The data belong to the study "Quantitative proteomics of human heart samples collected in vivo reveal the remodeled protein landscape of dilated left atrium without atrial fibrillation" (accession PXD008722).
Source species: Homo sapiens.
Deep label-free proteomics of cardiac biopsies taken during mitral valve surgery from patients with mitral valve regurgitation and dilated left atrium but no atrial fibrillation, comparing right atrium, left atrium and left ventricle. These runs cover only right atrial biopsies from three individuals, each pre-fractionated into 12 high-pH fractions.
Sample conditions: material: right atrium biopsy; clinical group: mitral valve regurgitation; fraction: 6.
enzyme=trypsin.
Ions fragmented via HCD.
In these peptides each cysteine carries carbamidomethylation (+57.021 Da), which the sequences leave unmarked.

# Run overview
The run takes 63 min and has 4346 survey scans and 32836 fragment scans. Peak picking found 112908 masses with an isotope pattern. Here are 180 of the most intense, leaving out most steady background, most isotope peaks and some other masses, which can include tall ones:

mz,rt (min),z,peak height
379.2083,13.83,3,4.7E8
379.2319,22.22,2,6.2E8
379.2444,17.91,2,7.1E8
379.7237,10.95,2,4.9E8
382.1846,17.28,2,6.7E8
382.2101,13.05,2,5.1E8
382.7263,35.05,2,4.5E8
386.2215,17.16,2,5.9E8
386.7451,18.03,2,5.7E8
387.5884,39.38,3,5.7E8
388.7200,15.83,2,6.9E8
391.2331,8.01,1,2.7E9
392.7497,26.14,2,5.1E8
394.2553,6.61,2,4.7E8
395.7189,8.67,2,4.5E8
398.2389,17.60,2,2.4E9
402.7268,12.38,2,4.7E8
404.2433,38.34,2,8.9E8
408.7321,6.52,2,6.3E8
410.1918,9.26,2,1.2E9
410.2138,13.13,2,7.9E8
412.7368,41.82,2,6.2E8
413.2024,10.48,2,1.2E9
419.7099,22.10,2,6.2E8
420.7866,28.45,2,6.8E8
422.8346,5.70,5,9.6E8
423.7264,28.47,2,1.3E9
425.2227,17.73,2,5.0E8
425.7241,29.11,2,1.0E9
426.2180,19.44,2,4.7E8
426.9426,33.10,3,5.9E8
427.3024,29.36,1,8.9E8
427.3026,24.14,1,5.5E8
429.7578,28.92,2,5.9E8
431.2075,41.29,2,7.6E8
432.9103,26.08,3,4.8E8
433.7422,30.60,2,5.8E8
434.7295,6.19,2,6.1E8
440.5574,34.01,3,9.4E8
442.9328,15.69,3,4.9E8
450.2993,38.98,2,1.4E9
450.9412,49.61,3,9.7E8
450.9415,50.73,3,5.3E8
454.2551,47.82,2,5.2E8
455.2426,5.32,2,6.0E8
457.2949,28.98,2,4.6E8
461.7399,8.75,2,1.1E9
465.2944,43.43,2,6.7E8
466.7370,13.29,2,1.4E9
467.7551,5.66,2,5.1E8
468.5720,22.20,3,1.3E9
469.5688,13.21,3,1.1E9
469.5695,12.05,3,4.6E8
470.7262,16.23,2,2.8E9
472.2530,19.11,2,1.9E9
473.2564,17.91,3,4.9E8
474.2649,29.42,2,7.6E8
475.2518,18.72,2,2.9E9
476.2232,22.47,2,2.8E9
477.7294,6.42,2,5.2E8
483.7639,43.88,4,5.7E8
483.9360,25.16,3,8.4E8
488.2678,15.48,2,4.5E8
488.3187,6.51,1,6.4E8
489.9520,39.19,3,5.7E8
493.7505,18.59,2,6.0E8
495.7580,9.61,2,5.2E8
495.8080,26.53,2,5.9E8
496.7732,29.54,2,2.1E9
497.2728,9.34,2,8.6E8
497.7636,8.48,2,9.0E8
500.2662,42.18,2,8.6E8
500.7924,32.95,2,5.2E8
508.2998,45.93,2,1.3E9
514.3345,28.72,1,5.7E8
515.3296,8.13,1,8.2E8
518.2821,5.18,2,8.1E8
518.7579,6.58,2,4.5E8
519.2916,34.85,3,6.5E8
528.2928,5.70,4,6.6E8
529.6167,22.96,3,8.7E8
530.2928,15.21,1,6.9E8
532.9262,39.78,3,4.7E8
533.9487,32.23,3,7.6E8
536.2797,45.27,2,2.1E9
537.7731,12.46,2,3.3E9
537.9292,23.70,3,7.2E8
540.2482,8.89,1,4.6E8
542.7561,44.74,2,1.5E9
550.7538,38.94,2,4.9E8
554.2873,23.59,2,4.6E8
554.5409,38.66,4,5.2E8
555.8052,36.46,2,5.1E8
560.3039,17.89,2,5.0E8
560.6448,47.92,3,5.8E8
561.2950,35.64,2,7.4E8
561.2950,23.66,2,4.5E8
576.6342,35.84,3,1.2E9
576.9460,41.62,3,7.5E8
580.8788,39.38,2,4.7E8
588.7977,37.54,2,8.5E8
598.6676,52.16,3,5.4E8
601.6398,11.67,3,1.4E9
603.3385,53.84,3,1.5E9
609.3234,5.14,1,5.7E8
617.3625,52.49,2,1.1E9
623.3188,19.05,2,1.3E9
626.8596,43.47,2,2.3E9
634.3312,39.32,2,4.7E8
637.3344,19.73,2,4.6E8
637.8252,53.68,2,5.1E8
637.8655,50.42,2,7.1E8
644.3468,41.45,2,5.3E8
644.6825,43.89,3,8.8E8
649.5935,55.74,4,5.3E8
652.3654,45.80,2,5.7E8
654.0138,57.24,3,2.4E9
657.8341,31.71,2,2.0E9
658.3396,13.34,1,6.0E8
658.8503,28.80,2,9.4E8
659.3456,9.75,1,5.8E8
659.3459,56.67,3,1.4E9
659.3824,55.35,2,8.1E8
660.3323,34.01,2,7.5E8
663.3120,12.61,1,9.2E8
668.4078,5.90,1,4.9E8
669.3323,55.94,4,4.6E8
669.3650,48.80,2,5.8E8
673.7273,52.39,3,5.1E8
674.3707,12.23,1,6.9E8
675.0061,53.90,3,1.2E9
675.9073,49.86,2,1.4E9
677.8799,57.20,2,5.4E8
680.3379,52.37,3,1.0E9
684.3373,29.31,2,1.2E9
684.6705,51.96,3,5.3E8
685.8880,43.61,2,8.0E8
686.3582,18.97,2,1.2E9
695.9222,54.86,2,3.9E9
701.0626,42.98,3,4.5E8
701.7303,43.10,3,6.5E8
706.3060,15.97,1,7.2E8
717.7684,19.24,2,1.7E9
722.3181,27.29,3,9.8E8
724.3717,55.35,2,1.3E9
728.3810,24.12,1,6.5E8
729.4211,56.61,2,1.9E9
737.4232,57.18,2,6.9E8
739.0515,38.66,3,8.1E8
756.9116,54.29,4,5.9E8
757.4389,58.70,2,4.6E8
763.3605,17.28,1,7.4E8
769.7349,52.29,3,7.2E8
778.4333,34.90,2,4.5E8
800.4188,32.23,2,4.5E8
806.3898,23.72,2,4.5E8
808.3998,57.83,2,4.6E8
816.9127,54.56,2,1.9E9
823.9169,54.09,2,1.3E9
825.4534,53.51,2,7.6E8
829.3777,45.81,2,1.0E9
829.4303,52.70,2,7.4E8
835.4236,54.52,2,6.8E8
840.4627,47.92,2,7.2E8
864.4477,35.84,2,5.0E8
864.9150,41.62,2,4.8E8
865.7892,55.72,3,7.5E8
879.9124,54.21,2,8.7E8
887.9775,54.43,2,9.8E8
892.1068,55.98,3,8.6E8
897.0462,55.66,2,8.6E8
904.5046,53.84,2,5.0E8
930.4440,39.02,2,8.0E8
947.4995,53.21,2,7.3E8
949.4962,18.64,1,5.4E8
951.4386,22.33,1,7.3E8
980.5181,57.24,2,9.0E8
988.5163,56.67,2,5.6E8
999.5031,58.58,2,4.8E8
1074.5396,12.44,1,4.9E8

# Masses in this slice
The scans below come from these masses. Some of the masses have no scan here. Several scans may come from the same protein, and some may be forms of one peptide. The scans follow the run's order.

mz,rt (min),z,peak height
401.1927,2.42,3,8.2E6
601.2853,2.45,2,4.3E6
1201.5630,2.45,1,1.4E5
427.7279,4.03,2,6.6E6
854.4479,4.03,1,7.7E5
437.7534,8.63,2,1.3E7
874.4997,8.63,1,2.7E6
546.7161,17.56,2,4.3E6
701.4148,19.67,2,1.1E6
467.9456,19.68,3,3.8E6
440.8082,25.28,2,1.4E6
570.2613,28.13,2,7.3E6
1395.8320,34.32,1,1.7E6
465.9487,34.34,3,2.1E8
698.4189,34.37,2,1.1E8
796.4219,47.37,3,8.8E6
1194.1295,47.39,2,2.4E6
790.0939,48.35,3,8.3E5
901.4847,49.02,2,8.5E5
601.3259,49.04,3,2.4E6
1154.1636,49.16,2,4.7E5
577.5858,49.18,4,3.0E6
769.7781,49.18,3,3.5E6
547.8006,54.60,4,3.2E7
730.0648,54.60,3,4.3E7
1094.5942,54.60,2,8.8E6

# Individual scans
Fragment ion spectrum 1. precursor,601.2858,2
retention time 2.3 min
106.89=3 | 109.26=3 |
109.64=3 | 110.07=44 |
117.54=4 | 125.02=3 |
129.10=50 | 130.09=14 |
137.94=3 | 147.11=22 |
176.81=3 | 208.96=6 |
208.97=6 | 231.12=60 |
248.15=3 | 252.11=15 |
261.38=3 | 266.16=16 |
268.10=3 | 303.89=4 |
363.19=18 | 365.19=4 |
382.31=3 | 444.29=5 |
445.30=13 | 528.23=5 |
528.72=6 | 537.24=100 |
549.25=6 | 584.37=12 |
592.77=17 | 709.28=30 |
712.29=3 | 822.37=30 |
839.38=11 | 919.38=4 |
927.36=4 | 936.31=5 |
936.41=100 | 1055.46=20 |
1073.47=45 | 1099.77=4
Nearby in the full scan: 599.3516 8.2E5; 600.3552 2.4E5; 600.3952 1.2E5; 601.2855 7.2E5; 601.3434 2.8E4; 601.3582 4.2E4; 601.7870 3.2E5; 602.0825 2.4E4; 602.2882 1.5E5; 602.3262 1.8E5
Proposed peptide: KHNLCGESEK (very high, 99%)
Source protein: Glutathione S-transferase Mu 2 (GSTM2, P28161)
Annotation:
106.89=3 (none) | 109.26=3 (none) |
109.64=3 (none) | 110.07=44 (immonium H) |
117.54=4 (none) | 125.02=3 (none) |
129.10=50 (y(1)-18) | 130.09=14 (y(1)-17) |
137.94=3 (none) | 147.11=22 (y(1)) |
176.81=3 (none) | 208.96=6 (none) |
208.97=6 (none) | 231.12=60 (none) |
248.15=3 (b(2)-18) | 252.11=15 (int HN) |
261.38=3 (none) | 266.16=16 (b(2)) |
268.10=3 (none) | 303.89=4 (none) |
363.19=18 (y(3)) | 365.19=4 (int HNL) |
382.31=3 (none) | 444.29=5 (none) |
445.30=13 (none) | 528.23=5 (b(9)^2) |
528.72=6 (y(9)-17^2) | 537.24=100 (y(9)^2) |
549.25=6 (y(5)) | 584.37=12 (none) |
592.77=17 (precursor-17^2) | 709.28=30 (y(6)) |
712.29=3 (none) | 822.37=30 (y(7)) |
839.38=11 (b(7)) | 919.38=4 (y(8)-17) |
927.36=4 (none) | 936.31=5 (none) |
936.41=100 (y(8)) | 1055.46=20 (b(9)) |
1073.47=45 (y(9)) | 1099.77=4 (none)

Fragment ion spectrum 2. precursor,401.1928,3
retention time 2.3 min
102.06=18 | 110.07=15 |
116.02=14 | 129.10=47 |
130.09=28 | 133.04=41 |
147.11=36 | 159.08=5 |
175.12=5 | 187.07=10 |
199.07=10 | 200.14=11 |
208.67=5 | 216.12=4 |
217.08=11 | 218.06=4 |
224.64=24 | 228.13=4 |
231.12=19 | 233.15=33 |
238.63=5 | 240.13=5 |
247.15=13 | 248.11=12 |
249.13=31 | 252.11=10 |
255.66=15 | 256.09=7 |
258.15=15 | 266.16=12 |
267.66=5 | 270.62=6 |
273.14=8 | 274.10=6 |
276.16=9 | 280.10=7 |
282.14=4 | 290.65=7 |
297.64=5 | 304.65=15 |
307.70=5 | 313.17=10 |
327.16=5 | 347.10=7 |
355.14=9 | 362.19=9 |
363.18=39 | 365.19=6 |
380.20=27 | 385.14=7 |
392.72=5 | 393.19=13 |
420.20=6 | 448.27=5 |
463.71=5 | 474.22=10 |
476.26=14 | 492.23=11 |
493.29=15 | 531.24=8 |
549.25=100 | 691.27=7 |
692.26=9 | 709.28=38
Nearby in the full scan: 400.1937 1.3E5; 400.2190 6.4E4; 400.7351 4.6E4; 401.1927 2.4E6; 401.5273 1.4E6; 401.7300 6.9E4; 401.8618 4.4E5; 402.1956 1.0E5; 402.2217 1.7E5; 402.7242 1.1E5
The same neutral mass as scan 1, at another charge and at about the same time. Recurring here: that scan's b(2), y(1), y(3), y(5) and y(6).
Proposed peptide: KHNLCGESEK (very high, 99%)
Source protein: Glutathione S-transferase Mu 2 (GSTM2, P28161)
Annotation:
102.06=18 (immonium E) | 110.07=15 (immonium H) |
116.02=14 (none) | 129.10=47 (y(1)-18) |
130.09=28 (y(1)-17) | 133.04=41 (immonium C(cam)) |
147.11=36 (y(1)) | 159.08=5 (int GE-28) |
175.12=5 (none) | 187.07=10 (int GE) |
199.07=10 (int ES-18) | 200.14=11 (int NL-28) |
208.67=5 (none) | 216.12=4 (none) |
217.08=11 (int ES) | 218.06=4 (int CG) |
224.64=24 (none) | 228.13=4 (int NL) |
231.12=19 (none) | 233.15=33 (none) |
238.63=5 (b(4)-17^2) | 240.13=5 (none) |
247.15=13 (b(4)^2) | 248.11=12 (none) |
249.13=31 (b(2)-17) | 252.11=10 (int HN) |
255.66=15 (none) | 256.09=7 (int GES-18) |
258.15=15 (y(2)-18) | 266.16=12 (b(2)) |
267.66=5 (none) | 270.62=6 (none) |
273.14=8 (none) | 274.10=6 (int GES) |
276.16=9 (y(2)) | 280.10=7 (none) |
282.14=4 (none) | 290.65=7 (none) |
297.64=5 (none) | 304.65=15 (none) |
307.70=5 (none) | 313.17=10 (none) |
327.16=5 (b(5)^2) | 347.10=7 (int CGE) |
355.14=9 (y(6)^2) | 362.19=9 (b(3)-18) |
363.18=39 (y(3)) | 365.19=6 (int HNL) |
380.20=27 (b(3)) | 385.14=7 (none) |
392.72=5 (none) | 393.19=13 (none) |
420.20=6 (b(7)^2) | 448.27=5 (none) |
463.71=5 (b(8)^2) | 474.22=10 (y(4)-18) |
476.26=14 (b(4)-17) | 492.23=11 (y(4)) |
493.29=15 (b(4)) | 531.24=8 (y(5)-18) |
549.25=100 (y(5)) | 691.27=7 (y(6)-18) |
692.26=9 (y(6)-17) | 709.28=38 (y(6))

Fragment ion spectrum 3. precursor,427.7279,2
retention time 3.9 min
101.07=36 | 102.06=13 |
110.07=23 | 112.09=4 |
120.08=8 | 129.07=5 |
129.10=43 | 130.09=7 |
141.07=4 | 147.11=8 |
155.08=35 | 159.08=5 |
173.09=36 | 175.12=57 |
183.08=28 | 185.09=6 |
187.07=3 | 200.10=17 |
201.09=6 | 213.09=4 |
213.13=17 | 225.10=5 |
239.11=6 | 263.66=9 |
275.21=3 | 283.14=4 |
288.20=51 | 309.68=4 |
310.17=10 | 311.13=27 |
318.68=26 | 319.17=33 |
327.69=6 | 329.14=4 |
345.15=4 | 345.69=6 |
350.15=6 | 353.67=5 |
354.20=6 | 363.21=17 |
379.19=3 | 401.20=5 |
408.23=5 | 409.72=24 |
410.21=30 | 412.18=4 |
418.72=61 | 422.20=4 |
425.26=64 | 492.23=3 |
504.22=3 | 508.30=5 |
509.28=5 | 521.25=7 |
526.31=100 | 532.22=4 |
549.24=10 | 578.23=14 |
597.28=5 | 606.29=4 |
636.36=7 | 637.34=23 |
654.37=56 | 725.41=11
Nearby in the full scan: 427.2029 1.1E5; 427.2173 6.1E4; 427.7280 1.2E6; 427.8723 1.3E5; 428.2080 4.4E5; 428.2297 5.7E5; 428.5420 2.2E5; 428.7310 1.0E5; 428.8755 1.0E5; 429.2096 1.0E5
Proposed peptide: EAQTHIR (very high, 99%)
Source protein: Dehydrogenase/reductase SDR family member 11 (DHRS11, Q6UWP2)
Annotation:
101.07=36 (immonium Q) | 102.06=13 (a(1)) |
110.07=23 (immonium H) | 112.09=4 (immonium R-17) |
120.08=8 (none) | 129.07=5 (none) |
129.10=43 (none) | 130.09=7 (none) |
141.07=4 (none) | 147.11=8 (none) |
155.08=35 (none) | 159.08=5 (none) |
173.09=36 (a(2)) | 175.12=57 (y(1)) |
183.08=28 (b(2)-18) | 185.09=6 (none) |
187.07=3 (none) | 200.10=17 (int AQ) |
201.09=6 (b(2)) | 213.09=4 (none) |
213.13=17 (none) | 225.10=5 (none) |
239.11=6 (int TH) | 263.66=9 (y(4)^2) |
275.21=3 (none) | 283.14=4 (none) |
288.20=51 (y(2)) | 309.68=4 (none) |
310.17=10 (none) | 311.13=27 (b(3)-18) |
318.68=26 (y(5)-18^2) | 319.17=33 (y(5)-17^2) |
327.69=6 (y(5)^2) | 329.14=4 (b(3)) |
345.15=4 (none) | 345.69=6 (none) |
350.15=6 (none) | 353.67=5 (none) |
354.20=6 (y(6)-18^2) | 363.21=17 (y(6)^2) |
379.19=3 (none) | 401.20=5 (none) |
408.23=5 (y(3)-17) | 409.72=24 (none) |
410.21=30 (none) | 412.18=4 (b(4)-18) |
418.72=61 (precursor-18^2) | 422.20=4 (none) |
425.26=64 (y(3)) | 492.23=3 (none) |
504.22=3 (none) | 508.30=5 (y(4)-18) |
509.28=5 (y(4)-17) | 521.25=7 (none) |
526.31=100 (y(4)) | 532.22=4 (none) |
549.24=10 (b(5)-18) | 578.23=14 (none) |
597.28=5 (none) | 606.29=4 (none) |
636.36=7 (y(5)-18) | 637.34=23 (y(5)-17) |
654.37=56 (y(5)) | 725.41=11 (y(6))

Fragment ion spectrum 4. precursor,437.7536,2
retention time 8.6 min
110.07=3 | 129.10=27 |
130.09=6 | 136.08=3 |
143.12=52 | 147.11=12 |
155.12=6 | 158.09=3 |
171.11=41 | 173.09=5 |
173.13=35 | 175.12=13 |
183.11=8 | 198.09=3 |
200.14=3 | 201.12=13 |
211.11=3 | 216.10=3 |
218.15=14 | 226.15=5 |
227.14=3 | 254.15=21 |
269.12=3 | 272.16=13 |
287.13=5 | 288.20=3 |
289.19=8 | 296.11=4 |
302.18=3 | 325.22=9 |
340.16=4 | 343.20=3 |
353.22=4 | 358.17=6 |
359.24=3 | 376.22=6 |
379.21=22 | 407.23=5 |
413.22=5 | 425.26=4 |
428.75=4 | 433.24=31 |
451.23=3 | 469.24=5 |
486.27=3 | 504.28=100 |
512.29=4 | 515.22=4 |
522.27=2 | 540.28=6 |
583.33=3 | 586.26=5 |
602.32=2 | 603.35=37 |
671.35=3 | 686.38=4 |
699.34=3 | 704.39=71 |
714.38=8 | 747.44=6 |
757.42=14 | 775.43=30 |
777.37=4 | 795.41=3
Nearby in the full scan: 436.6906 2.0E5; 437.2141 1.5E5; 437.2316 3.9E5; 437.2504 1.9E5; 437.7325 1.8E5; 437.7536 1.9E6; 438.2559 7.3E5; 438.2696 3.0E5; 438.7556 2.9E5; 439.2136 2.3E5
Proposed peptide: VATVAGSAAK (very high, 99%)
Source protein: Isocitrate dehydrogenase [NAD] subunit gamma, mitochondrial (IDH3G, P51553)
Annotation:
110.07=3 (none) | 129.10=27 (y(1)-18) |
130.09=6 (y(1)-17) | 136.08=3 (none) |
143.12=52 (a(2)) | 147.11=12 (y(1)) |
155.12=6 (none) | 158.09=3 (none) |
171.11=41 (b(2)) | 173.09=5 (int AT) |
173.13=35 (none) | 175.12=13 (none) |
183.11=8 (none) | 198.09=3 (int AGS-18) |
200.14=3 (y(2)-18) | 201.12=13 (y(2)-17) |
211.11=3 (none) | 216.10=3 (int AGS) |
218.15=14 (y(2)) | 226.15=5 (none) |
227.14=3 (none) | 254.15=21 (b(3)-18) |
269.12=3 (none) | 272.16=13 (b(3)) |
287.13=5 (int AGSA) | 288.20=3 (none) |
289.19=8 (y(3)) | 296.11=4 (none) |
302.18=3 (y(7)^2) | 325.22=9 (none) |
340.16=4 (none) | 343.20=3 (int ATVA) |
353.22=4 (b(4)-18) | 358.17=6 (none) |
359.24=3 (none) | 376.22=6 (y(4)) |
379.21=22 (y(9)-18^2) | 407.23=5 (none) |
413.22=5 (none) | 425.26=4 (none) |
428.75=4 (precursor-18^2) | 433.24=31 (y(5)) |
451.23=3 (none) | 469.24=5 (none) |
486.27=3 (y(6)-18) | 504.28=100 (y(6)) |
512.29=4 (none) | 515.22=4 (none) |
522.27=2 (none) | 540.28=6 (none) |
583.33=3 (none) | 586.26=5 (none) |
602.32=2 (none) | 603.35=37 (y(7)) |
671.35=3 (none) | 686.38=4 (y(8)-18) |
699.34=3 (none) | 704.39=71 (y(8)) |
714.38=8 (none) | 747.44=6 (none) |
757.42=14 (y(9)-18) | 775.43=30 (y(9)) |
777.37=4 (none) | 795.41=3 (none)

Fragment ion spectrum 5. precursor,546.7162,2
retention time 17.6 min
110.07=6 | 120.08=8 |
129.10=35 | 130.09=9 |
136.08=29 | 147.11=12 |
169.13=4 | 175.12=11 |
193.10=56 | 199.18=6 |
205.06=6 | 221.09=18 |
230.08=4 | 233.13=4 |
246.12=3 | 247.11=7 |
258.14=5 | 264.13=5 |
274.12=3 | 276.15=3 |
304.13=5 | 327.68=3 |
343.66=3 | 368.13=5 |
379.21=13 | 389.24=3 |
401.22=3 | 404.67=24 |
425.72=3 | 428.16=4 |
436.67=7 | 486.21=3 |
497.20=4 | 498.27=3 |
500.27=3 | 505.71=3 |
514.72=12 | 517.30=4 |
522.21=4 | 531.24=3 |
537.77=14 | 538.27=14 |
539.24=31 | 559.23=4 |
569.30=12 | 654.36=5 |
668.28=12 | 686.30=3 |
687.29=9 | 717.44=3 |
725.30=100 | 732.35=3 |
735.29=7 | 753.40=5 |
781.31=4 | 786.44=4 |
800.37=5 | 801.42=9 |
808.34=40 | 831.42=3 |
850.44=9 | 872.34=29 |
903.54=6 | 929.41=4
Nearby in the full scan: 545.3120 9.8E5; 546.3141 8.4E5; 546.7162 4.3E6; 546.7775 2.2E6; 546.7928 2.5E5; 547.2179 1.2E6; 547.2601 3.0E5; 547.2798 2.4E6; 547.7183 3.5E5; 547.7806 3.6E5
Proposed peptide: GYM[+15.9949]GECGFR (very high, 99%)
Source protein: Alanine aminotransferase 1 (GPT, P24298)
Annotation:
110.07=6 (none) | 120.08=8 (immonium F) |
129.10=35 (none) | 130.09=9 (none) |
136.08=29 (immonium Y) | 147.11=12 (none) |
169.13=4 (none) | 175.12=11 (y(1)) |
193.10=56 (a(2)) | 199.18=6 (none) |
205.06=6 (int M[+15.9949]G) | 221.09=18 (b(2)) |
230.08=4 (none) | 233.13=4 (none) |
246.12=3 (none) | 247.11=7 (none) |
258.14=5 (none) | 264.13=5 (none) |
274.12=3 (none) | 276.15=3 (none) |
304.13=5 (b(3)-64) | 327.68=3 (none) |
343.66=3 (none) | 368.13=5 (b(3)) |
379.21=13 (y(3)) | 389.24=3 (none) |
401.22=3 (none) | 404.67=24 (y(7)-64^2) |
425.72=3 (none) | 428.16=4 (y(7)-17^2) |
436.67=7 (y(7)^2) | 486.21=3 (none) |
497.20=4 (none) | 498.27=3 (none) |
500.27=3 (none) | 505.71=3 (none) |
514.72=12 (precursor-64^2) | 517.30=4 (none) |
522.21=4 (y(4)-17) | 531.24=3 (none) |
537.77=14 (none) | 538.27=14 (none) |
539.24=31 (y(4)) | 559.23=4 (none) |
569.30=12 (none) | 654.36=5 (none) |
668.28=12 (y(5)) | 686.30=3 (none) |
687.29=9 (none) | 717.44=3 (none) |
725.30=100 (y(6)) | 732.35=3 (none) |
735.29=7 (none) | 753.40=5 (none) |
781.31=4 (none) | 786.44=4 (none) |
800.37=5 (none) | 801.42=9 (none) |
808.34=40 (y(7)-64) | 831.42=3 (none) |
850.44=9 (none) | 872.34=29 (y(7)) |
903.54=6 (none) | 929.41=4 (none)

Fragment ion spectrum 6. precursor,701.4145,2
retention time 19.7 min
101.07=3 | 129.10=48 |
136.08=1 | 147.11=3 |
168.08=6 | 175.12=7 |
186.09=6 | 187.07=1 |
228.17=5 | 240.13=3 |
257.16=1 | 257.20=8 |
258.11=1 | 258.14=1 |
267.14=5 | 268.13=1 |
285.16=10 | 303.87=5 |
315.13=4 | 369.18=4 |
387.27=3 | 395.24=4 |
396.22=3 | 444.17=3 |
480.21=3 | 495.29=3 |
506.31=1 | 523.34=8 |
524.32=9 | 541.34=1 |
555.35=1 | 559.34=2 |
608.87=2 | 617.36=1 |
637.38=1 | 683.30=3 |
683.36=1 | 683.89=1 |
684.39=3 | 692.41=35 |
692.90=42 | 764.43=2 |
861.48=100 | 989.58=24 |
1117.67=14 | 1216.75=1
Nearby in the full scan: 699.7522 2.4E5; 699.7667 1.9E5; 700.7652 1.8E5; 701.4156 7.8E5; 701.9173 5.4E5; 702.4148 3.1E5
Proposed peptide: QGVKKPFTEVIR (very high, 99%)
Source protein: Alanine aminotransferase 1 (GPT, P24298)
Annotation:
101.07=3 (a(1)) | 129.10=48 (none) |
136.08=1 (none) | 147.11=3 (none) |
168.08=6 (b(2)-18) | 175.12=7 (y(1)) |
186.09=6 (b(2)) | 187.07=1 (none) |
228.17=5 (int VK) | 240.13=3 (none) |
257.16=1 (a(3)) | 257.20=8 (int KK) |
258.11=1 (none) | 258.14=1 (none) |
267.14=5 (b(3)-18) | 268.13=1 (b(3)-17) |
285.16=10 (b(3)) | 303.87=5 (none) |
315.13=4 (none) | 369.18=4 (none) |
387.27=3 (y(3)) | 395.24=4 (b(4)-18) |
396.22=3 (b(4)-17) | 444.17=3 (none) |
480.21=3 (none) | 495.29=3 (y(8)^2) |
506.31=1 (none) | 523.34=8 (b(5)-18) |
524.32=9 (b(5)-17) | 541.34=1 (b(5)) |
555.35=1 (none) | 559.34=2 (y(9)^2) |
608.87=2 (y(10)^2) | 617.36=1 (y(5)) |
637.38=1 (y(11)^2) | 683.30=3 (none) |
683.36=1 (none) | 683.89=1 (none) |
684.39=3 (none) | 692.41=35 (precursor-18^2) |
692.90=42 (precursor-17^2) | 764.43=2 (y(6)) |
861.48=100 (y(7)) | 989.58=24 (y(8)) |
1117.67=14 (y(9)) | 1216.75=1 (y(10))

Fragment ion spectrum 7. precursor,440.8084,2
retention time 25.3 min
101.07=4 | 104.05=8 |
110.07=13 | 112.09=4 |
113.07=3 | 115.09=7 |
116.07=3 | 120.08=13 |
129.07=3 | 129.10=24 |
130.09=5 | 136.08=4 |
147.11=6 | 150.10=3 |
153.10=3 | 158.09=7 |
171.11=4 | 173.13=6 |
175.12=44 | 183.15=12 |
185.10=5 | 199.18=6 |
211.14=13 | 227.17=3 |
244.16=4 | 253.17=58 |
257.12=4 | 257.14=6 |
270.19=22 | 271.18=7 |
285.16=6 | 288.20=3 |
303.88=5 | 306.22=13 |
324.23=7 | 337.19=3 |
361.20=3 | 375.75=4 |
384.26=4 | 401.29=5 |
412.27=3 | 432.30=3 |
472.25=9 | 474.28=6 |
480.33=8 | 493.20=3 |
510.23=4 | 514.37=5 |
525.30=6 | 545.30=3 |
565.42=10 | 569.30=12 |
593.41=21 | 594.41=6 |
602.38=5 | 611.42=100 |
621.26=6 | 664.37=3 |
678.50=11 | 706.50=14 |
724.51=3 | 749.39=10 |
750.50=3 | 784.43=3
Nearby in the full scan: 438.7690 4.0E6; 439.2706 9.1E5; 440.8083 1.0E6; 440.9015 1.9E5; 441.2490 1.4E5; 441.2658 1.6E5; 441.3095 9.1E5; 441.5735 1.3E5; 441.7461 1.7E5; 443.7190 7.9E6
Proposed peptide: LRPIILR (high, 90%)
Annotation:
101.07=4 (none) | 104.05=8 (none) |
110.07=13 (none) | 112.09=4 (immonium R-17) |
113.07=3 (none) | 115.09=7 (none) |
116.07=3 (none) | 120.08=13 (none) |
129.07=3 (none) | 129.10=24 (none) |
130.09=5 (none) | 136.08=4 (none) |
147.11=6 (none) | 150.10=3 (none) |
153.10=3 (none) | 158.09=7 (y(1)-17) |
171.11=4 (none) | 173.13=6 (none) |
175.12=44 (y(1)) | 183.15=12 (int PI-28) |
185.10=5 (none) | 199.18=6 (int II-28) |
211.14=13 (int PI) | 227.17=3 (int II) |
244.16=4 (none) | 253.17=58 (b(2)-17) |
257.12=4 (none) | 257.14=6 (none) |
270.19=22 (b(2)) | 271.18=7 (y(2)-17) |
285.16=6 (none) | 288.20=3 (y(2)) |
303.88=5 (none) | 306.22=13 (y(5)^2) |
324.23=7 (int PII) | 337.19=3 (none) |
361.20=3 (none) | 375.75=4 (y(6)-17^2) |
384.26=4 (y(6)^2) | 401.29=5 (y(3)) |
412.27=3 (none) | 432.30=3 (precursor-17^2) |
472.25=9 (none) | 474.28=6 (none) |
480.33=8 (b(4)) | 493.20=3 (none) |
510.23=4 (none) | 514.37=5 (y(4)) |
525.30=6 (none) | 545.30=3 (none) |
565.42=10 (a(5)) | 569.30=12 (none) |
593.41=21 (b(5)) | 594.41=6 (none) |
602.38=5 (none) | 611.42=100 (y(5)) |
621.26=6 (none) | 664.37=3 (none) |
678.50=11 (a(6)) | 706.50=14 (b(6)) |
724.51=3 (none) | 749.39=10 (none) |
750.50=3 (y(6)-17) | 784.43=3 (none)

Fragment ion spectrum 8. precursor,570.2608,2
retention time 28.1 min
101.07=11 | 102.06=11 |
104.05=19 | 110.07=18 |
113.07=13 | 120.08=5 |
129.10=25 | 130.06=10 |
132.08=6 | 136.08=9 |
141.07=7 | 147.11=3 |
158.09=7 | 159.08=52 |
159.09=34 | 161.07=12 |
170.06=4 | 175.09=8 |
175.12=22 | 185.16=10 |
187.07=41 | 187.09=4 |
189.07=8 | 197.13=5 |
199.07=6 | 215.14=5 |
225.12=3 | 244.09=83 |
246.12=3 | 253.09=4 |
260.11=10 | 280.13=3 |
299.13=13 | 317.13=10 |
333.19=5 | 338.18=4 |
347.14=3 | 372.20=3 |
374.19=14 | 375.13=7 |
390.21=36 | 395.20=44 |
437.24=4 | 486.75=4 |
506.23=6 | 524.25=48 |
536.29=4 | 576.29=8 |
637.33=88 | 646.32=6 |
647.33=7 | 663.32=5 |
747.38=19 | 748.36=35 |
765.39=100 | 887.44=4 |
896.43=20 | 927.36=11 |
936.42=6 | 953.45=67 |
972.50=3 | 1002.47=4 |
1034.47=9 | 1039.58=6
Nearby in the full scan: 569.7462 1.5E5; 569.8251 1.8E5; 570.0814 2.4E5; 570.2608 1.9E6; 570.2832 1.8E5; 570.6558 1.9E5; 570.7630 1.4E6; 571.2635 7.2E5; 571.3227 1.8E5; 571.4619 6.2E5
Proposed peptide: DAGMQLQ[+0.9840]GYR (very high, 99%)
Source protein: Aspartate aminotransferase, mitochondrial (GOT2, P00505)
Annotation:
101.07=11 (immonium Q) | 102.06=11 (none) |
104.05=19 (immonium M) | 110.07=18 (none) |
113.07=13 (none) | 120.08=5 (none) |
129.10=25 (none) | 130.06=10 (none) |
132.08=6 (none) | 136.08=9 (immonium Y) |
141.07=7 (none) | 147.11=3 (none) |
158.09=7 (y(1)-17) | 159.08=52 (a(2)) |
159.09=34 (none) | 161.07=12 (int GM-28) |
170.06=4 (none) | 175.09=8 (none) |
175.12=22 (y(1)) | 185.16=10 (none) |
187.07=41 (b(2)) | 187.09=4 (none) |
189.07=8 (int GM) | 197.13=5 (none) |
199.07=6 (none) | 215.14=5 (none) |
225.12=3 (none) | 244.09=83 (b(3)) |
246.12=3 (none) | 253.09=4 (none) |
260.11=10 (int MQ) | 280.13=3 (none) |
299.13=13 (none) | 317.13=10 (int GMQ) |
333.19=5 (none) | 338.18=4 (y(2)) |
347.14=3 (a(4)) | 372.20=3 (none) |
374.19=14 (none) | 375.13=7 (b(4)) |
390.21=36 (none) | 395.20=44 (y(3)) |
437.24=4 (none) | 486.75=4 (none) |
506.23=6 (y(4)-18) | 524.25=48 (y(4)) |
536.29=4 (none) | 576.29=8 (none) |
637.33=88 (y(5)) | 646.32=6 (none) |
647.33=7 (none) | 663.32=5 (none) |
747.38=19 (none) | 748.36=35 (y(6)-17) |
765.39=100 (y(6)) | 887.44=4 (none) |
896.43=20 (y(7)) | 927.36=11 (none) |
936.42=6 (y(8)-17) | 953.45=67 (y(8)) |
972.50=3 (none) | 1002.47=4 (none) |
1034.47=9 (none) | 1039.58=6 (none)

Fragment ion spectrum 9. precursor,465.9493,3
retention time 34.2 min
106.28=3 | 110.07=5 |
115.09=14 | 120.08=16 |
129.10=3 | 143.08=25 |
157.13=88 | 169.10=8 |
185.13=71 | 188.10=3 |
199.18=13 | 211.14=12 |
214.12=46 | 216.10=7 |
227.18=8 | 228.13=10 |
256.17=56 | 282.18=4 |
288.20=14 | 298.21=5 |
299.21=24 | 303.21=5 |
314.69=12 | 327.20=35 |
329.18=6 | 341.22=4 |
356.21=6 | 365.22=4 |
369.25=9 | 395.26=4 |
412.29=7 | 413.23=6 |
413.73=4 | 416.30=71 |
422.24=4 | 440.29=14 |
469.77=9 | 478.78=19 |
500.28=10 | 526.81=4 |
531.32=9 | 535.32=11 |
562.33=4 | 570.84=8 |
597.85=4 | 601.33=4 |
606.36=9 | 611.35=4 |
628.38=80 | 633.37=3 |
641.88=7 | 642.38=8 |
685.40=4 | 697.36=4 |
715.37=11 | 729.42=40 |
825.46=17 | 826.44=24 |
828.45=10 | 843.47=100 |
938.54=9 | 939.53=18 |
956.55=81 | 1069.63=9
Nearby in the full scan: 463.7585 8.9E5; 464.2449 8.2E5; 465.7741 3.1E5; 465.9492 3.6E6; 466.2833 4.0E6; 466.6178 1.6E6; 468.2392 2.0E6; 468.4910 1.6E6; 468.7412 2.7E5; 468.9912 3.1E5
Proposed peptide: IAAAILNTPDLRK (very high, 99%)
Source protein: Aspartate aminotransferase, mitochondrial (GOT2, P00505)
Annotation:
106.28=3 (none) | 110.07=5 (none) |
115.09=14 (int AA-28) | 120.08=16 (none) |
129.10=3 (y(1)-18) | 143.08=25 (int AA) |
157.13=88 (a(2)) | 169.10=8 (none) |
185.13=71 (b(2)) | 188.10=3 (int NT-28) |
199.18=13 (int IL-28) | 211.14=12 (none) |
214.12=46 (int AAA) | 216.10=7 (int NT) |
227.18=8 (int IL) | 228.13=10 (int LN) |
256.17=56 (b(3)) | 282.18=4 (none) |
288.20=14 (none) | 298.21=5 (int AIL) |
299.21=24 (a(4)) | 303.21=5 (y(2)) |
314.69=12 (y(5)^2) | 327.20=35 (b(4)) |
329.18=6 (int LNT) | 341.22=4 (int ILN) |
356.21=6 (y(6)-18^2) | 365.22=4 (y(6)^2) |
369.25=9 (int AAIL) | 395.26=4 (none) |
412.29=7 (a(5)) | 413.23=6 (y(7)-18^2) |
413.73=4 (y(7)-17^2) | 416.30=71 (y(3)) |
422.24=4 (y(7)^2) | 440.29=14 (b(5)) |
469.77=9 (y(8)-18^2) | 478.78=19 (y(8)^2) |
500.28=10 (none) | 526.81=4 (y(9)-17^2) |
531.32=9 (y(4)) | 535.32=11 (y(9)^2) |
562.33=4 (y(10)-17^2) | 570.84=8 (y(10)^2) |
597.85=4 (y(11)-17^2) | 601.33=4 (none) |
606.36=9 (y(11)^2) | 611.35=4 (y(5)-17) |
628.38=80 (y(5)) | 633.37=3 (y(12)-17^2) |
641.88=7 (y(12)^2) | 642.38=8 (y(12)^2+i) |
685.40=4 (none) | 697.36=4 (none) |
715.37=11 (none) | 729.42=40 (y(6)) |
825.46=17 (y(7)-18) | 826.44=24 (y(7)-17) |
828.45=10 (none) | 843.47=100 (y(7)) |
938.54=9 (y(8)-18) | 939.53=18 (y(8)-17) |
956.55=81 (y(8)) | 1069.63=9 (y(9))

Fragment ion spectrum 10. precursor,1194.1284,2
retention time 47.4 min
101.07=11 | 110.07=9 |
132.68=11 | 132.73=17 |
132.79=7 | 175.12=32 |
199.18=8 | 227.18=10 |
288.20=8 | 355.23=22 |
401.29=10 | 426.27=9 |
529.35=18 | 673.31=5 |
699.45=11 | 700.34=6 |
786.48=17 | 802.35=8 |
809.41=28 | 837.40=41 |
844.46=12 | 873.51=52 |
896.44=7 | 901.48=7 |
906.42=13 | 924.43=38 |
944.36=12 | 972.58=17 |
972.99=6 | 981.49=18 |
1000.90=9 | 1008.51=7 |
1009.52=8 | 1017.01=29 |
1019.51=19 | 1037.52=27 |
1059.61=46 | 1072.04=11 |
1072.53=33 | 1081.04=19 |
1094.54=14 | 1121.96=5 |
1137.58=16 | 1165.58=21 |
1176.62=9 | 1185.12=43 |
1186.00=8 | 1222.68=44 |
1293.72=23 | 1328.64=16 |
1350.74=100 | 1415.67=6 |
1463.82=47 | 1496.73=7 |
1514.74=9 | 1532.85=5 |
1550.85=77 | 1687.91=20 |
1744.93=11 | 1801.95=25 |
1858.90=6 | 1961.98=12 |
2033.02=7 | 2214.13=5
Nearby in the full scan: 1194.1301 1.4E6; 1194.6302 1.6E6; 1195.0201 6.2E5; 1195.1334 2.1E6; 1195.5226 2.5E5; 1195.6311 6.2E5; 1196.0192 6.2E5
Proposed peptide: ILQACGGHSLGAYSVSSGIQLIR (very high, 99%)
Source protein: Alanine aminotransferase 1 (GPT, P24298)
Annotation:
101.07=11 (immonium Q) | 110.07=9 (immonium H) |
132.68=11 (none) | 132.73=17 (none) |
132.79=7 (none) | 175.12=32 (y(1)) |
199.18=8 (a(2)) | 227.18=10 (b(2)) |
288.20=8 (y(2)) | 355.23=22 (b(3)) |
401.29=10 (y(3)) | 426.27=9 (b(4)) |
529.35=18 (y(4)) | 673.31=5 (none) |
699.45=11 (y(6)) | 700.34=6 (b(7)) |
786.48=17 (y(7)) | 802.35=8 (none) |
809.41=28 (a(8)) | 837.40=41 (b(8)) |
844.46=12 (y(16)^2) | 873.51=52 (y(8)) |
896.44=7 (a(9)) | 901.48=7 (y(18)^2) |
906.42=13 (b(9)-18) | 924.43=38 (b(9)) |
944.36=12 (none) | 972.58=17 (y(9)) |
972.99=6 (y(19)-17^2) | 981.49=18 (y(19)^2) |
1000.90=9 (none) | 1008.51=7 (y(20)-17^2) |
1009.52=8 (a(10)) | 1017.01=29 (y(20)^2) |
1019.51=19 (b(10)-18) | 1037.52=27 (b(10)) |
1059.61=46 (y(10)) | 1072.04=11 (y(21)-18^2) |
1072.53=33 (y(21)-17^2) | 1081.04=19 (y(21)^2) |
1094.54=14 (b(11)) | 1121.96=5 (none) |
1137.58=16 (y(22)^2) | 1165.58=21 (b(12)) |
1176.62=9 (none) | 1185.12=43 (precursor-18^2) |
1186.00=8 (none) | 1222.68=44 (y(11)) |
1293.72=23 (y(12)) | 1328.64=16 (b(13)) |
1350.74=100 (y(13)) | 1415.67=6 (b(14)) |
1463.82=47 (y(14)) | 1496.73=7 (b(15)-18) |
1514.74=9 (b(15)) | 1532.85=5 (y(15)-18) |
1550.85=77 (y(15)) | 1687.91=20 (y(16)) |
1744.93=11 (y(17)) | 1801.95=25 (y(18)) |
1858.90=6 (b(19)) | 1961.98=12 (y(19)) |
2033.02=7 (y(20)) | 2214.13=5 (none)

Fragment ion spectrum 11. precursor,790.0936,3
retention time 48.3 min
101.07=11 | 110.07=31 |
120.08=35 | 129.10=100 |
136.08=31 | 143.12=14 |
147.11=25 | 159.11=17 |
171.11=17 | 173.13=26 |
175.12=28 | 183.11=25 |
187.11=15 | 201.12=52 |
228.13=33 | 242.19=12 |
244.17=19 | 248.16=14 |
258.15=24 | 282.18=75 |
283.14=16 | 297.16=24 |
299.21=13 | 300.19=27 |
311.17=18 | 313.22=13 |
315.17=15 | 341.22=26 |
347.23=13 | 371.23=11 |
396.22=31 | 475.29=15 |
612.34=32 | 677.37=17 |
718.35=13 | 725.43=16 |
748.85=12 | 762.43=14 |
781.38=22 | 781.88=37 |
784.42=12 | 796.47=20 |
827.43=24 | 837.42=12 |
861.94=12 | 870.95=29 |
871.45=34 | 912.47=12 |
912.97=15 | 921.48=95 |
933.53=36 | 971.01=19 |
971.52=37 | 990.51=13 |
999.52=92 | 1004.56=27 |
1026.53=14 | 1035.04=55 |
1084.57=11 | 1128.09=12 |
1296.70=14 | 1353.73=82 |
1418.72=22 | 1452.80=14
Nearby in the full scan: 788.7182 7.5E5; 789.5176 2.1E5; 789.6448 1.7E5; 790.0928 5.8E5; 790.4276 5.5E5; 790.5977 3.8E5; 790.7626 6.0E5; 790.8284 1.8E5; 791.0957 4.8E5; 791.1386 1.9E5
Proposed peptide: unassigned

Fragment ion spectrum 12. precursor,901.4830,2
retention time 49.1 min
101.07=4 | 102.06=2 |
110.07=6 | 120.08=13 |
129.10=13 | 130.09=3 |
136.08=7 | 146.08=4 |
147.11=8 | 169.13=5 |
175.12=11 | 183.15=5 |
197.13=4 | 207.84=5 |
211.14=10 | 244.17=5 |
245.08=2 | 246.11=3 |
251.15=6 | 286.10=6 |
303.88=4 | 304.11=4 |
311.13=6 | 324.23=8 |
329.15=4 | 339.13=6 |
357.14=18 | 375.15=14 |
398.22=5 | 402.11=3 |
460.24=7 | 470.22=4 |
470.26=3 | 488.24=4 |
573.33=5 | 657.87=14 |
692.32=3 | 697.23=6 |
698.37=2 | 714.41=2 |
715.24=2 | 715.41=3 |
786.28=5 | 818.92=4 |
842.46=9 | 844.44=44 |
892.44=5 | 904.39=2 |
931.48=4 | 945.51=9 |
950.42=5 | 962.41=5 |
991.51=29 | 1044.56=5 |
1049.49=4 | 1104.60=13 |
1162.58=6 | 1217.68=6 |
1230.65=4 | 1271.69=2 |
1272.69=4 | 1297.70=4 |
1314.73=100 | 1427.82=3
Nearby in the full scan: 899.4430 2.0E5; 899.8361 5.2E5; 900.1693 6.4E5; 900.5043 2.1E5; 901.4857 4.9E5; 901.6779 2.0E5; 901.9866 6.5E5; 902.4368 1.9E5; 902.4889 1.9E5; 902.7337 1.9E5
Proposed peptide: ESSALPLLFPCGNLKR (very high, 99%)
Source protein: Uroporphyrinogen-III synthase (Mgu, P10746)
Annotation:
101.07=4 (none) | 102.06=2 (a(1)) |
110.07=6 (none) | 120.08=13 (immonium F) |
129.10=13 (none) | 130.09=3 (none) |
136.08=7 (none) | 146.08=4 (none) |
147.11=8 (none) | 169.13=5 (none) |
175.12=11 (y(1)) | 183.15=5 (int LP-28) |
197.13=4 (none) | 207.84=5 (none) |
211.14=10 (int LP) | 244.17=5 (none) |
245.08=2 (none) | 246.11=3 (int SSA) |
251.15=6 (none) | 286.10=6 (b(3)-18) |
303.88=4 (none) | 304.11=4 (b(3)) |
311.13=6 (none) | 324.23=8 (int LPL) |
329.15=4 (none) | 339.13=6 (none) |
357.14=18 (b(4)-18) | 375.15=14 (b(4)) |
398.22=5 (none) | 402.11=3 (none) |
460.24=7 (a(5)) | 470.22=4 (b(5)-18) |
470.26=3 (none) | 488.24=4 (b(5)) |
573.33=5 (none) | 657.87=14 (y(11)^2) |
692.32=3 (none) | 697.23=6 (none) |
698.37=2 (b(7)) | 714.41=2 (y(12)^2) |
715.24=2 (none) | 715.41=3 (none) |
786.28=5 (none) | 818.92=4 (none) |
842.46=9 (none) | 844.44=44 (y(7)) |
892.44=5 (none) | 904.39=2 (none) |
931.48=4 (none) | 945.51=9 (none) |
950.42=5 (none) | 962.41=5 (none) |
991.51=29 (y(8)) | 1044.56=5 (none) |
1049.49=4 (none) | 1104.60=13 (y(9)) |
1162.58=6 (none) | 1217.68=6 (y(10)) |
1230.65=4 (none) | 1271.69=2 (none) |
1272.69=4 (none) | 1297.70=4 (y(11)-17) |
1314.73=100 (y(11)) | 1427.82=3 (y(12))

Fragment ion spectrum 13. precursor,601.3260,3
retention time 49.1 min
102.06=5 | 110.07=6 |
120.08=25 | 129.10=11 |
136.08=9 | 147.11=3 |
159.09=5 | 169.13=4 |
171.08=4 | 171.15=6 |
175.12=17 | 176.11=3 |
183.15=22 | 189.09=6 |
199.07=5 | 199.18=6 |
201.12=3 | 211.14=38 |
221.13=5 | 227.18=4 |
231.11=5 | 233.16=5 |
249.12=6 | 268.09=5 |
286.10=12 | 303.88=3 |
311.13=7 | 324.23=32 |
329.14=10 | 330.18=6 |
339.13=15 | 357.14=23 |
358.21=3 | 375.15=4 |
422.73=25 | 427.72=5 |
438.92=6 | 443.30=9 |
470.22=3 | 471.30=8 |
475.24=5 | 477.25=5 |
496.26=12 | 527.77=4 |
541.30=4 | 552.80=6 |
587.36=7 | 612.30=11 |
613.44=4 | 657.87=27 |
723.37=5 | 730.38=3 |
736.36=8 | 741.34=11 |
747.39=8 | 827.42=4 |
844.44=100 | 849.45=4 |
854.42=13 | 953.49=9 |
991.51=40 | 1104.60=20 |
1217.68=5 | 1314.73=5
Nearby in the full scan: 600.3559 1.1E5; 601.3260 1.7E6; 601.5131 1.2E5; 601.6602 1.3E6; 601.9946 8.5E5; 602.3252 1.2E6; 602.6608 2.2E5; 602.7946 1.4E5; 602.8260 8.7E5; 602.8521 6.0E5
Same neutral mass as scan 12, at another charge and at about the same time. Shared peaks include scan 12's b(4), y(1), y(7), y(8), y(9), y(10), y(11) and y(11)^2.
Proposed peptide: ESSALPLLFPCGNLKR (very high, 99%)
Source protein: Uroporphyrinogen-III synthase (Mgu, P10746)
Annotation:
102.06=5 (a(1)) | 110.07=6 (none) |
120.08=25 (immonium F) | 129.10=11 (none) |
136.08=9 (none) | 147.11=3 (none) |
159.09=5 (none) | 169.13=4 (none) |
171.08=4 (none) | 171.15=6 (none) |
175.12=17 (y(1)) | 176.11=3 (none) |
183.15=22 (int LP-28) | 189.09=6 (a(2)) |
199.07=5 (b(2)-18) | 199.18=6 (int LL-28) |
201.12=3 (none) | 211.14=38 (int LP) |
221.13=5 (none) | 227.18=4 (int LL) |
231.11=5 (none) | 233.16=5 (none) |
249.12=6 (none) | 268.09=5 (none) |
286.10=12 (b(3)-18) | 303.88=3 (none) |
311.13=7 (none) | 324.23=32 (int LPL) |
329.14=10 (none) | 330.18=6 (none) |
339.13=15 (none) | 357.14=23 (b(4)-18) |
358.21=3 (int LFP) | 375.15=4 (b(4)) |
422.73=25 (y(7)^2) | 427.72=5 (none) |
438.92=6 (none) | 443.30=9 (none) |
470.22=3 (b(5)-18) | 471.30=8 (int PLLF) |
475.24=5 (none) | 477.25=5 (none) |
496.26=12 (y(8)^2) | 527.77=4 (none) |
541.30=4 (none) | 552.80=6 (y(9)^2) |
587.36=7 (y(5)) | 612.30=11 (none) |
613.44=4 (none) | 657.87=27 (y(11)^2) |
723.37=5 (none) | 730.38=3 (none) |
736.36=8 (none) | 741.34=11 (none) |
747.39=8 (y(6)) | 827.42=4 (y(7)-17) |
844.44=100 (y(7)) | 849.45=4 (none) |
854.42=13 (none) | 953.49=9 (none) |
991.51=40 (y(8)) | 1104.60=20 (y(9)) |
1217.68=5 (y(10)) | 1314.73=5 (y(11))

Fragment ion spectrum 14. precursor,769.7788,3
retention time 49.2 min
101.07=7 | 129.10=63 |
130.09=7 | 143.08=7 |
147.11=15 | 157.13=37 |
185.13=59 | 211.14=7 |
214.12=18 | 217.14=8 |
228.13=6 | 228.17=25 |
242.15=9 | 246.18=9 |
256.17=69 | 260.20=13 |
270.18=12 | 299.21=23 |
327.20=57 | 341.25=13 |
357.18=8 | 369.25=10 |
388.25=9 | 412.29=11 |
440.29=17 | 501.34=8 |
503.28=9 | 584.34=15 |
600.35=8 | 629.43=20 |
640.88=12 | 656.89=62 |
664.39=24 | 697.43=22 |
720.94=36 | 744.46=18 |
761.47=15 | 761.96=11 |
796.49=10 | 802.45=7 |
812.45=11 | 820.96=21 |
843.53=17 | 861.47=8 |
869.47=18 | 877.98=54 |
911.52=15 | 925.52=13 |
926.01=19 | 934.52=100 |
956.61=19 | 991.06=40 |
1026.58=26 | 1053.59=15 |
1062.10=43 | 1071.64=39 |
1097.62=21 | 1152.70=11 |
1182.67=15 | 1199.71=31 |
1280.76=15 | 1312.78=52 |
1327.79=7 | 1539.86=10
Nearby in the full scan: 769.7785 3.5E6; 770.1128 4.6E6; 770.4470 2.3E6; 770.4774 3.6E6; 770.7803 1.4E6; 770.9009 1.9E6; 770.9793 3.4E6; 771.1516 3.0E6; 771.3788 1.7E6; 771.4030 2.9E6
Relative to scan 9, this peptide measures about 911.49 Da heavier. Recurring here: scan 9's b(2), b(3), b(4) and b(5). Moved by the same mass, divided by the ion's charge: scan 9's y(3) to 1327.79 (y(10) here), y(5) to 1539.86 (y(12) here), y(6)^2 to 820.96 (y(13)^2 here), y(7)^2 to 877.98 (y(14)^2 here), y(8)^2 to 934.52 (y(15)^2 here).
Proposed peptide: IAAAILNTPDLRKQWLQEVK (very high, 99%)
Source protein: Aspartate aminotransferase, mitochondrial (GOT2, P00505)
Annotation:
101.07=7 (immonium Q) | 129.10=63 (y(1)-18) |
130.09=7 (y(1)-17) | 143.08=7 (int AA) |
147.11=15 (y(1)) | 157.13=37 (a(2)) |
185.13=59 (b(2)) | 211.14=7 (none) |
214.12=18 (int AAA) | 217.14=8 (none) |
228.13=6 (int LN) | 228.17=25 (a(3)) |
242.15=9 (int LQ) | 246.18=9 (y(2)) |
256.17=69 (b(3)) | 260.20=13 (none) |
270.18=12 (none) | 299.21=23 (a(4)) |
327.20=57 (b(4)) | 341.25=13 (none) |
357.18=8 (int QEV) | 369.25=10 (int AAIL) |
388.25=9 (none) | 412.29=11 (a(5)) |
440.29=17 (b(5)) | 501.34=8 (none) |
503.28=9 (y(4)) | 584.34=15 (none) |
600.35=8 (none) | 629.43=20 (none) |
640.88=12 (none) | 656.89=62 (none) |
664.39=24 (y(10)^2) | 697.43=22 (none) |
720.94=36 (none) | 744.46=18 (none) |
761.47=15 (none) | 761.96=11 (none) |
796.49=10 (none) | 802.45=7 (y(6)) |
812.45=11 (y(13)-17^2) | 820.96=21 (y(13)^2) |
843.53=17 (none) | 861.47=8 (none) |
869.47=18 (y(14)-17^2) | 877.98=54 (y(14)^2) |
911.52=15 (none) | 925.52=13 (y(15)-18^2) |
926.01=19 (y(15)-17^2) | 934.52=100 (y(15)^2) |
956.61=19 (none) | 991.06=40 (y(16)^2) |
1026.58=26 (y(17)^2) | 1053.59=15 (y(18)-17^2) |
1062.10=43 (y(18)^2) | 1071.64=39 (none) |
1097.62=21 (y(19)^2) | 1152.70=11 (none) |
1182.67=15 (none) | 1199.71=31 (none) |
1280.76=15 (none) | 1312.78=52 (none) |
1327.79=7 (y(10)) | 1539.86=10 (y(12))

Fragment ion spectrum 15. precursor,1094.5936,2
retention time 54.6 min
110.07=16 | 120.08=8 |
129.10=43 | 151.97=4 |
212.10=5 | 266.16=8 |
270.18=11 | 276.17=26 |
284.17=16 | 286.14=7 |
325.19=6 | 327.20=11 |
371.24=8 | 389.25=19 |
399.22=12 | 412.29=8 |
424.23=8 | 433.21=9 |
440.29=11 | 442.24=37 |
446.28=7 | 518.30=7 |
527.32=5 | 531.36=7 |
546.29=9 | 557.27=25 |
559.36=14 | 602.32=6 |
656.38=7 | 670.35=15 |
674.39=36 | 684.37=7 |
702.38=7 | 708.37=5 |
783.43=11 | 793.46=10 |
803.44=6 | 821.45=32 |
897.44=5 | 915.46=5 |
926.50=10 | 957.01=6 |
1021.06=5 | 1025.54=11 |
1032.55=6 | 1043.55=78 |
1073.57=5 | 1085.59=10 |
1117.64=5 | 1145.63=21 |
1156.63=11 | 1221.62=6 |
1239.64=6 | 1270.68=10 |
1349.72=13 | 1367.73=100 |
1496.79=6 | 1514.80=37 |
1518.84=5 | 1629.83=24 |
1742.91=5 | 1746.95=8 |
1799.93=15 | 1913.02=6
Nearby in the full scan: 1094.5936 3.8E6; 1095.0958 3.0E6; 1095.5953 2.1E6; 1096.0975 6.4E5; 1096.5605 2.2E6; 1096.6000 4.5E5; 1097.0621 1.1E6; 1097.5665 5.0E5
Proposed peptide: FKLGLDFPNLPYLIDGTHK (very high, 99%)
Source protein: Glutathione S-transferase Mu 2 (GSTM2, P28161)
Annotation:
110.07=16 (immonium H) | 120.08=8 (immonium F) |
129.10=43 (y(1)-18) | 151.97=4 (none) |
212.10=5 (int PN) | 266.16=8 (y(2)-18) |
270.18=11 (none) | 276.17=26 (b(2)) |
284.17=16 (y(2)) | 286.14=7 (int GLD) |
325.19=6 (int PNL) | 327.20=11 (none) |
371.24=8 (b(3)-18) | 389.25=19 (b(3)) |
399.22=12 (int LGLD) | 412.29=8 (int KLGL) |
424.23=8 (y(4)-18) | 433.21=9 (int GLDF) |
440.29=11 (none) | 442.24=37 (y(4)) |
446.28=7 (b(4)) | 518.30=7 (none) |
527.32=5 (none) | 531.36=7 (a(5)) |
546.29=9 (none) | 557.27=25 (y(5)) |
559.36=14 (b(5)) | 602.32=6 (int PYLID) |
656.38=7 (b(6)-18) | 670.35=15 (y(6)) |
674.39=36 (b(6)) | 684.37=7 (y(12)^2) |
702.38=7 (none) | 708.37=5 (none) |
783.43=11 (y(7)) | 793.46=10 (a(7)) |
803.44=6 (b(7)-18) | 821.45=32 (b(7)) |
897.44=5 (none) | 915.46=5 (none) |
926.50=10 (none) | 957.01=6 (y(17)^2) |
1021.06=5 (y(18)^2) | 1025.54=11 (y(9)-18) |
1032.55=6 (b(9)) | 1043.55=78 (y(9)) |
1073.57=5 (none) | 1085.59=10 (precursor-18^2) |
1117.64=5 (a(10)) | 1145.63=21 (b(10)) |
1156.63=11 (y(10)) | 1221.62=6 (none) |
1239.64=6 (none) | 1270.68=10 (y(11)) |
1349.72=13 (y(12)-18) | 1367.73=100 (y(12)) |
1496.79=6 (y(13)-18) | 1514.80=37 (y(13)) |
1518.84=5 (b(13)) | 1629.83=24 (y(14)) |
1742.91=5 (y(15)) | 1746.95=8 (b(15)) |
1799.93=15 (y(16)) | 1913.02=6 (y(17))

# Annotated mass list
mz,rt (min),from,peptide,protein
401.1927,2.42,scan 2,KHNLCGESEK,GSTM2
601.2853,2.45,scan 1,KHNLCGESEK,GSTM2
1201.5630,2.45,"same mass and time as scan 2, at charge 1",KHNLCGESEK,GSTM2
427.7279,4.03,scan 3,EAQTHIR,DHRS11
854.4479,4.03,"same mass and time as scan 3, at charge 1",EAQTHIR,DHRS11
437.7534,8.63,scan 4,VATVAGSAAK,IDH3G
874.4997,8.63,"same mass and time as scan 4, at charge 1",VATVAGSAAK,IDH3G
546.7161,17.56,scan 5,GYM[+15.9949]GECGFR,GPT
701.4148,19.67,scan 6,QGVKKPFTEVIR,GPT
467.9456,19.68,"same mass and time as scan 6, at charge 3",QGVKKPFTEVIR,GPT
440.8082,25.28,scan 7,LRPIILR,-
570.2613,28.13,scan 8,DAGMQLQ[+0.9840]GYR,GOT2
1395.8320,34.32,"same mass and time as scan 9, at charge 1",IAAAILNTPDLRK,GOT2
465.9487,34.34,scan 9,IAAAILNTPDLRK,GOT2
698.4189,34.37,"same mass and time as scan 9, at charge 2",IAAAILNTPDLRK,GOT2
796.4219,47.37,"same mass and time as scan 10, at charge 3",ILQACGGHSLGAYSVSSGIQLIR,GPT
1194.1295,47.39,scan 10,ILQACGGHSLGAYSVSSGIQLIR,GPT
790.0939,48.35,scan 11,unassigned,-
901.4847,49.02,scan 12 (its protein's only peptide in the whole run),ESSALPLLFPCGNLKR,Mgu (rests on one peptide)
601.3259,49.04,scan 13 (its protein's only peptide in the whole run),ESSALPLLFPCGNLKR,Mgu (rests on one peptide)
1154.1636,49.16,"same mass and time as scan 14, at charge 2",IAAAILNTPDLRKQWLQEVK,GOT2
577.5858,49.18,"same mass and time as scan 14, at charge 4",IAAAILNTPDLRKQWLQEVK,GOT2
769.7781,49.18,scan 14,IAAAILNTPDLRKQWLQEVK,GOT2
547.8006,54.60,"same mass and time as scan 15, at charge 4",FKLGLDFPNLPYLIDGTHK,GSTM2
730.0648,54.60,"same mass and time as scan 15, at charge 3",FKLGLDFPNLPYLIDGTHK,GSTM2
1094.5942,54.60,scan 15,FKLGLDFPNLPYLIDGTHK,GSTM2

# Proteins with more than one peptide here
- Scans 1, 2 and 15: 2 peptides of Glutathione S-transferase Mu 2 (GSTM2, P28161). These scans cover residues 51-69 and 83-92 of its 218 residues.
- Scans 5, 6 and 10: 3 peptides of Alanine aminotransferase 1 (GPT, P24298). These scans cover residues 54-65, 111-133 and 315-323 of its 496 residues.
- Scans 8, 9 and 14: 3 peptides of Aspartate aminotransferase, mitochondrial (GOT2, P00505). These scans cover residues 171-180 and 326-345 of its 430 residues.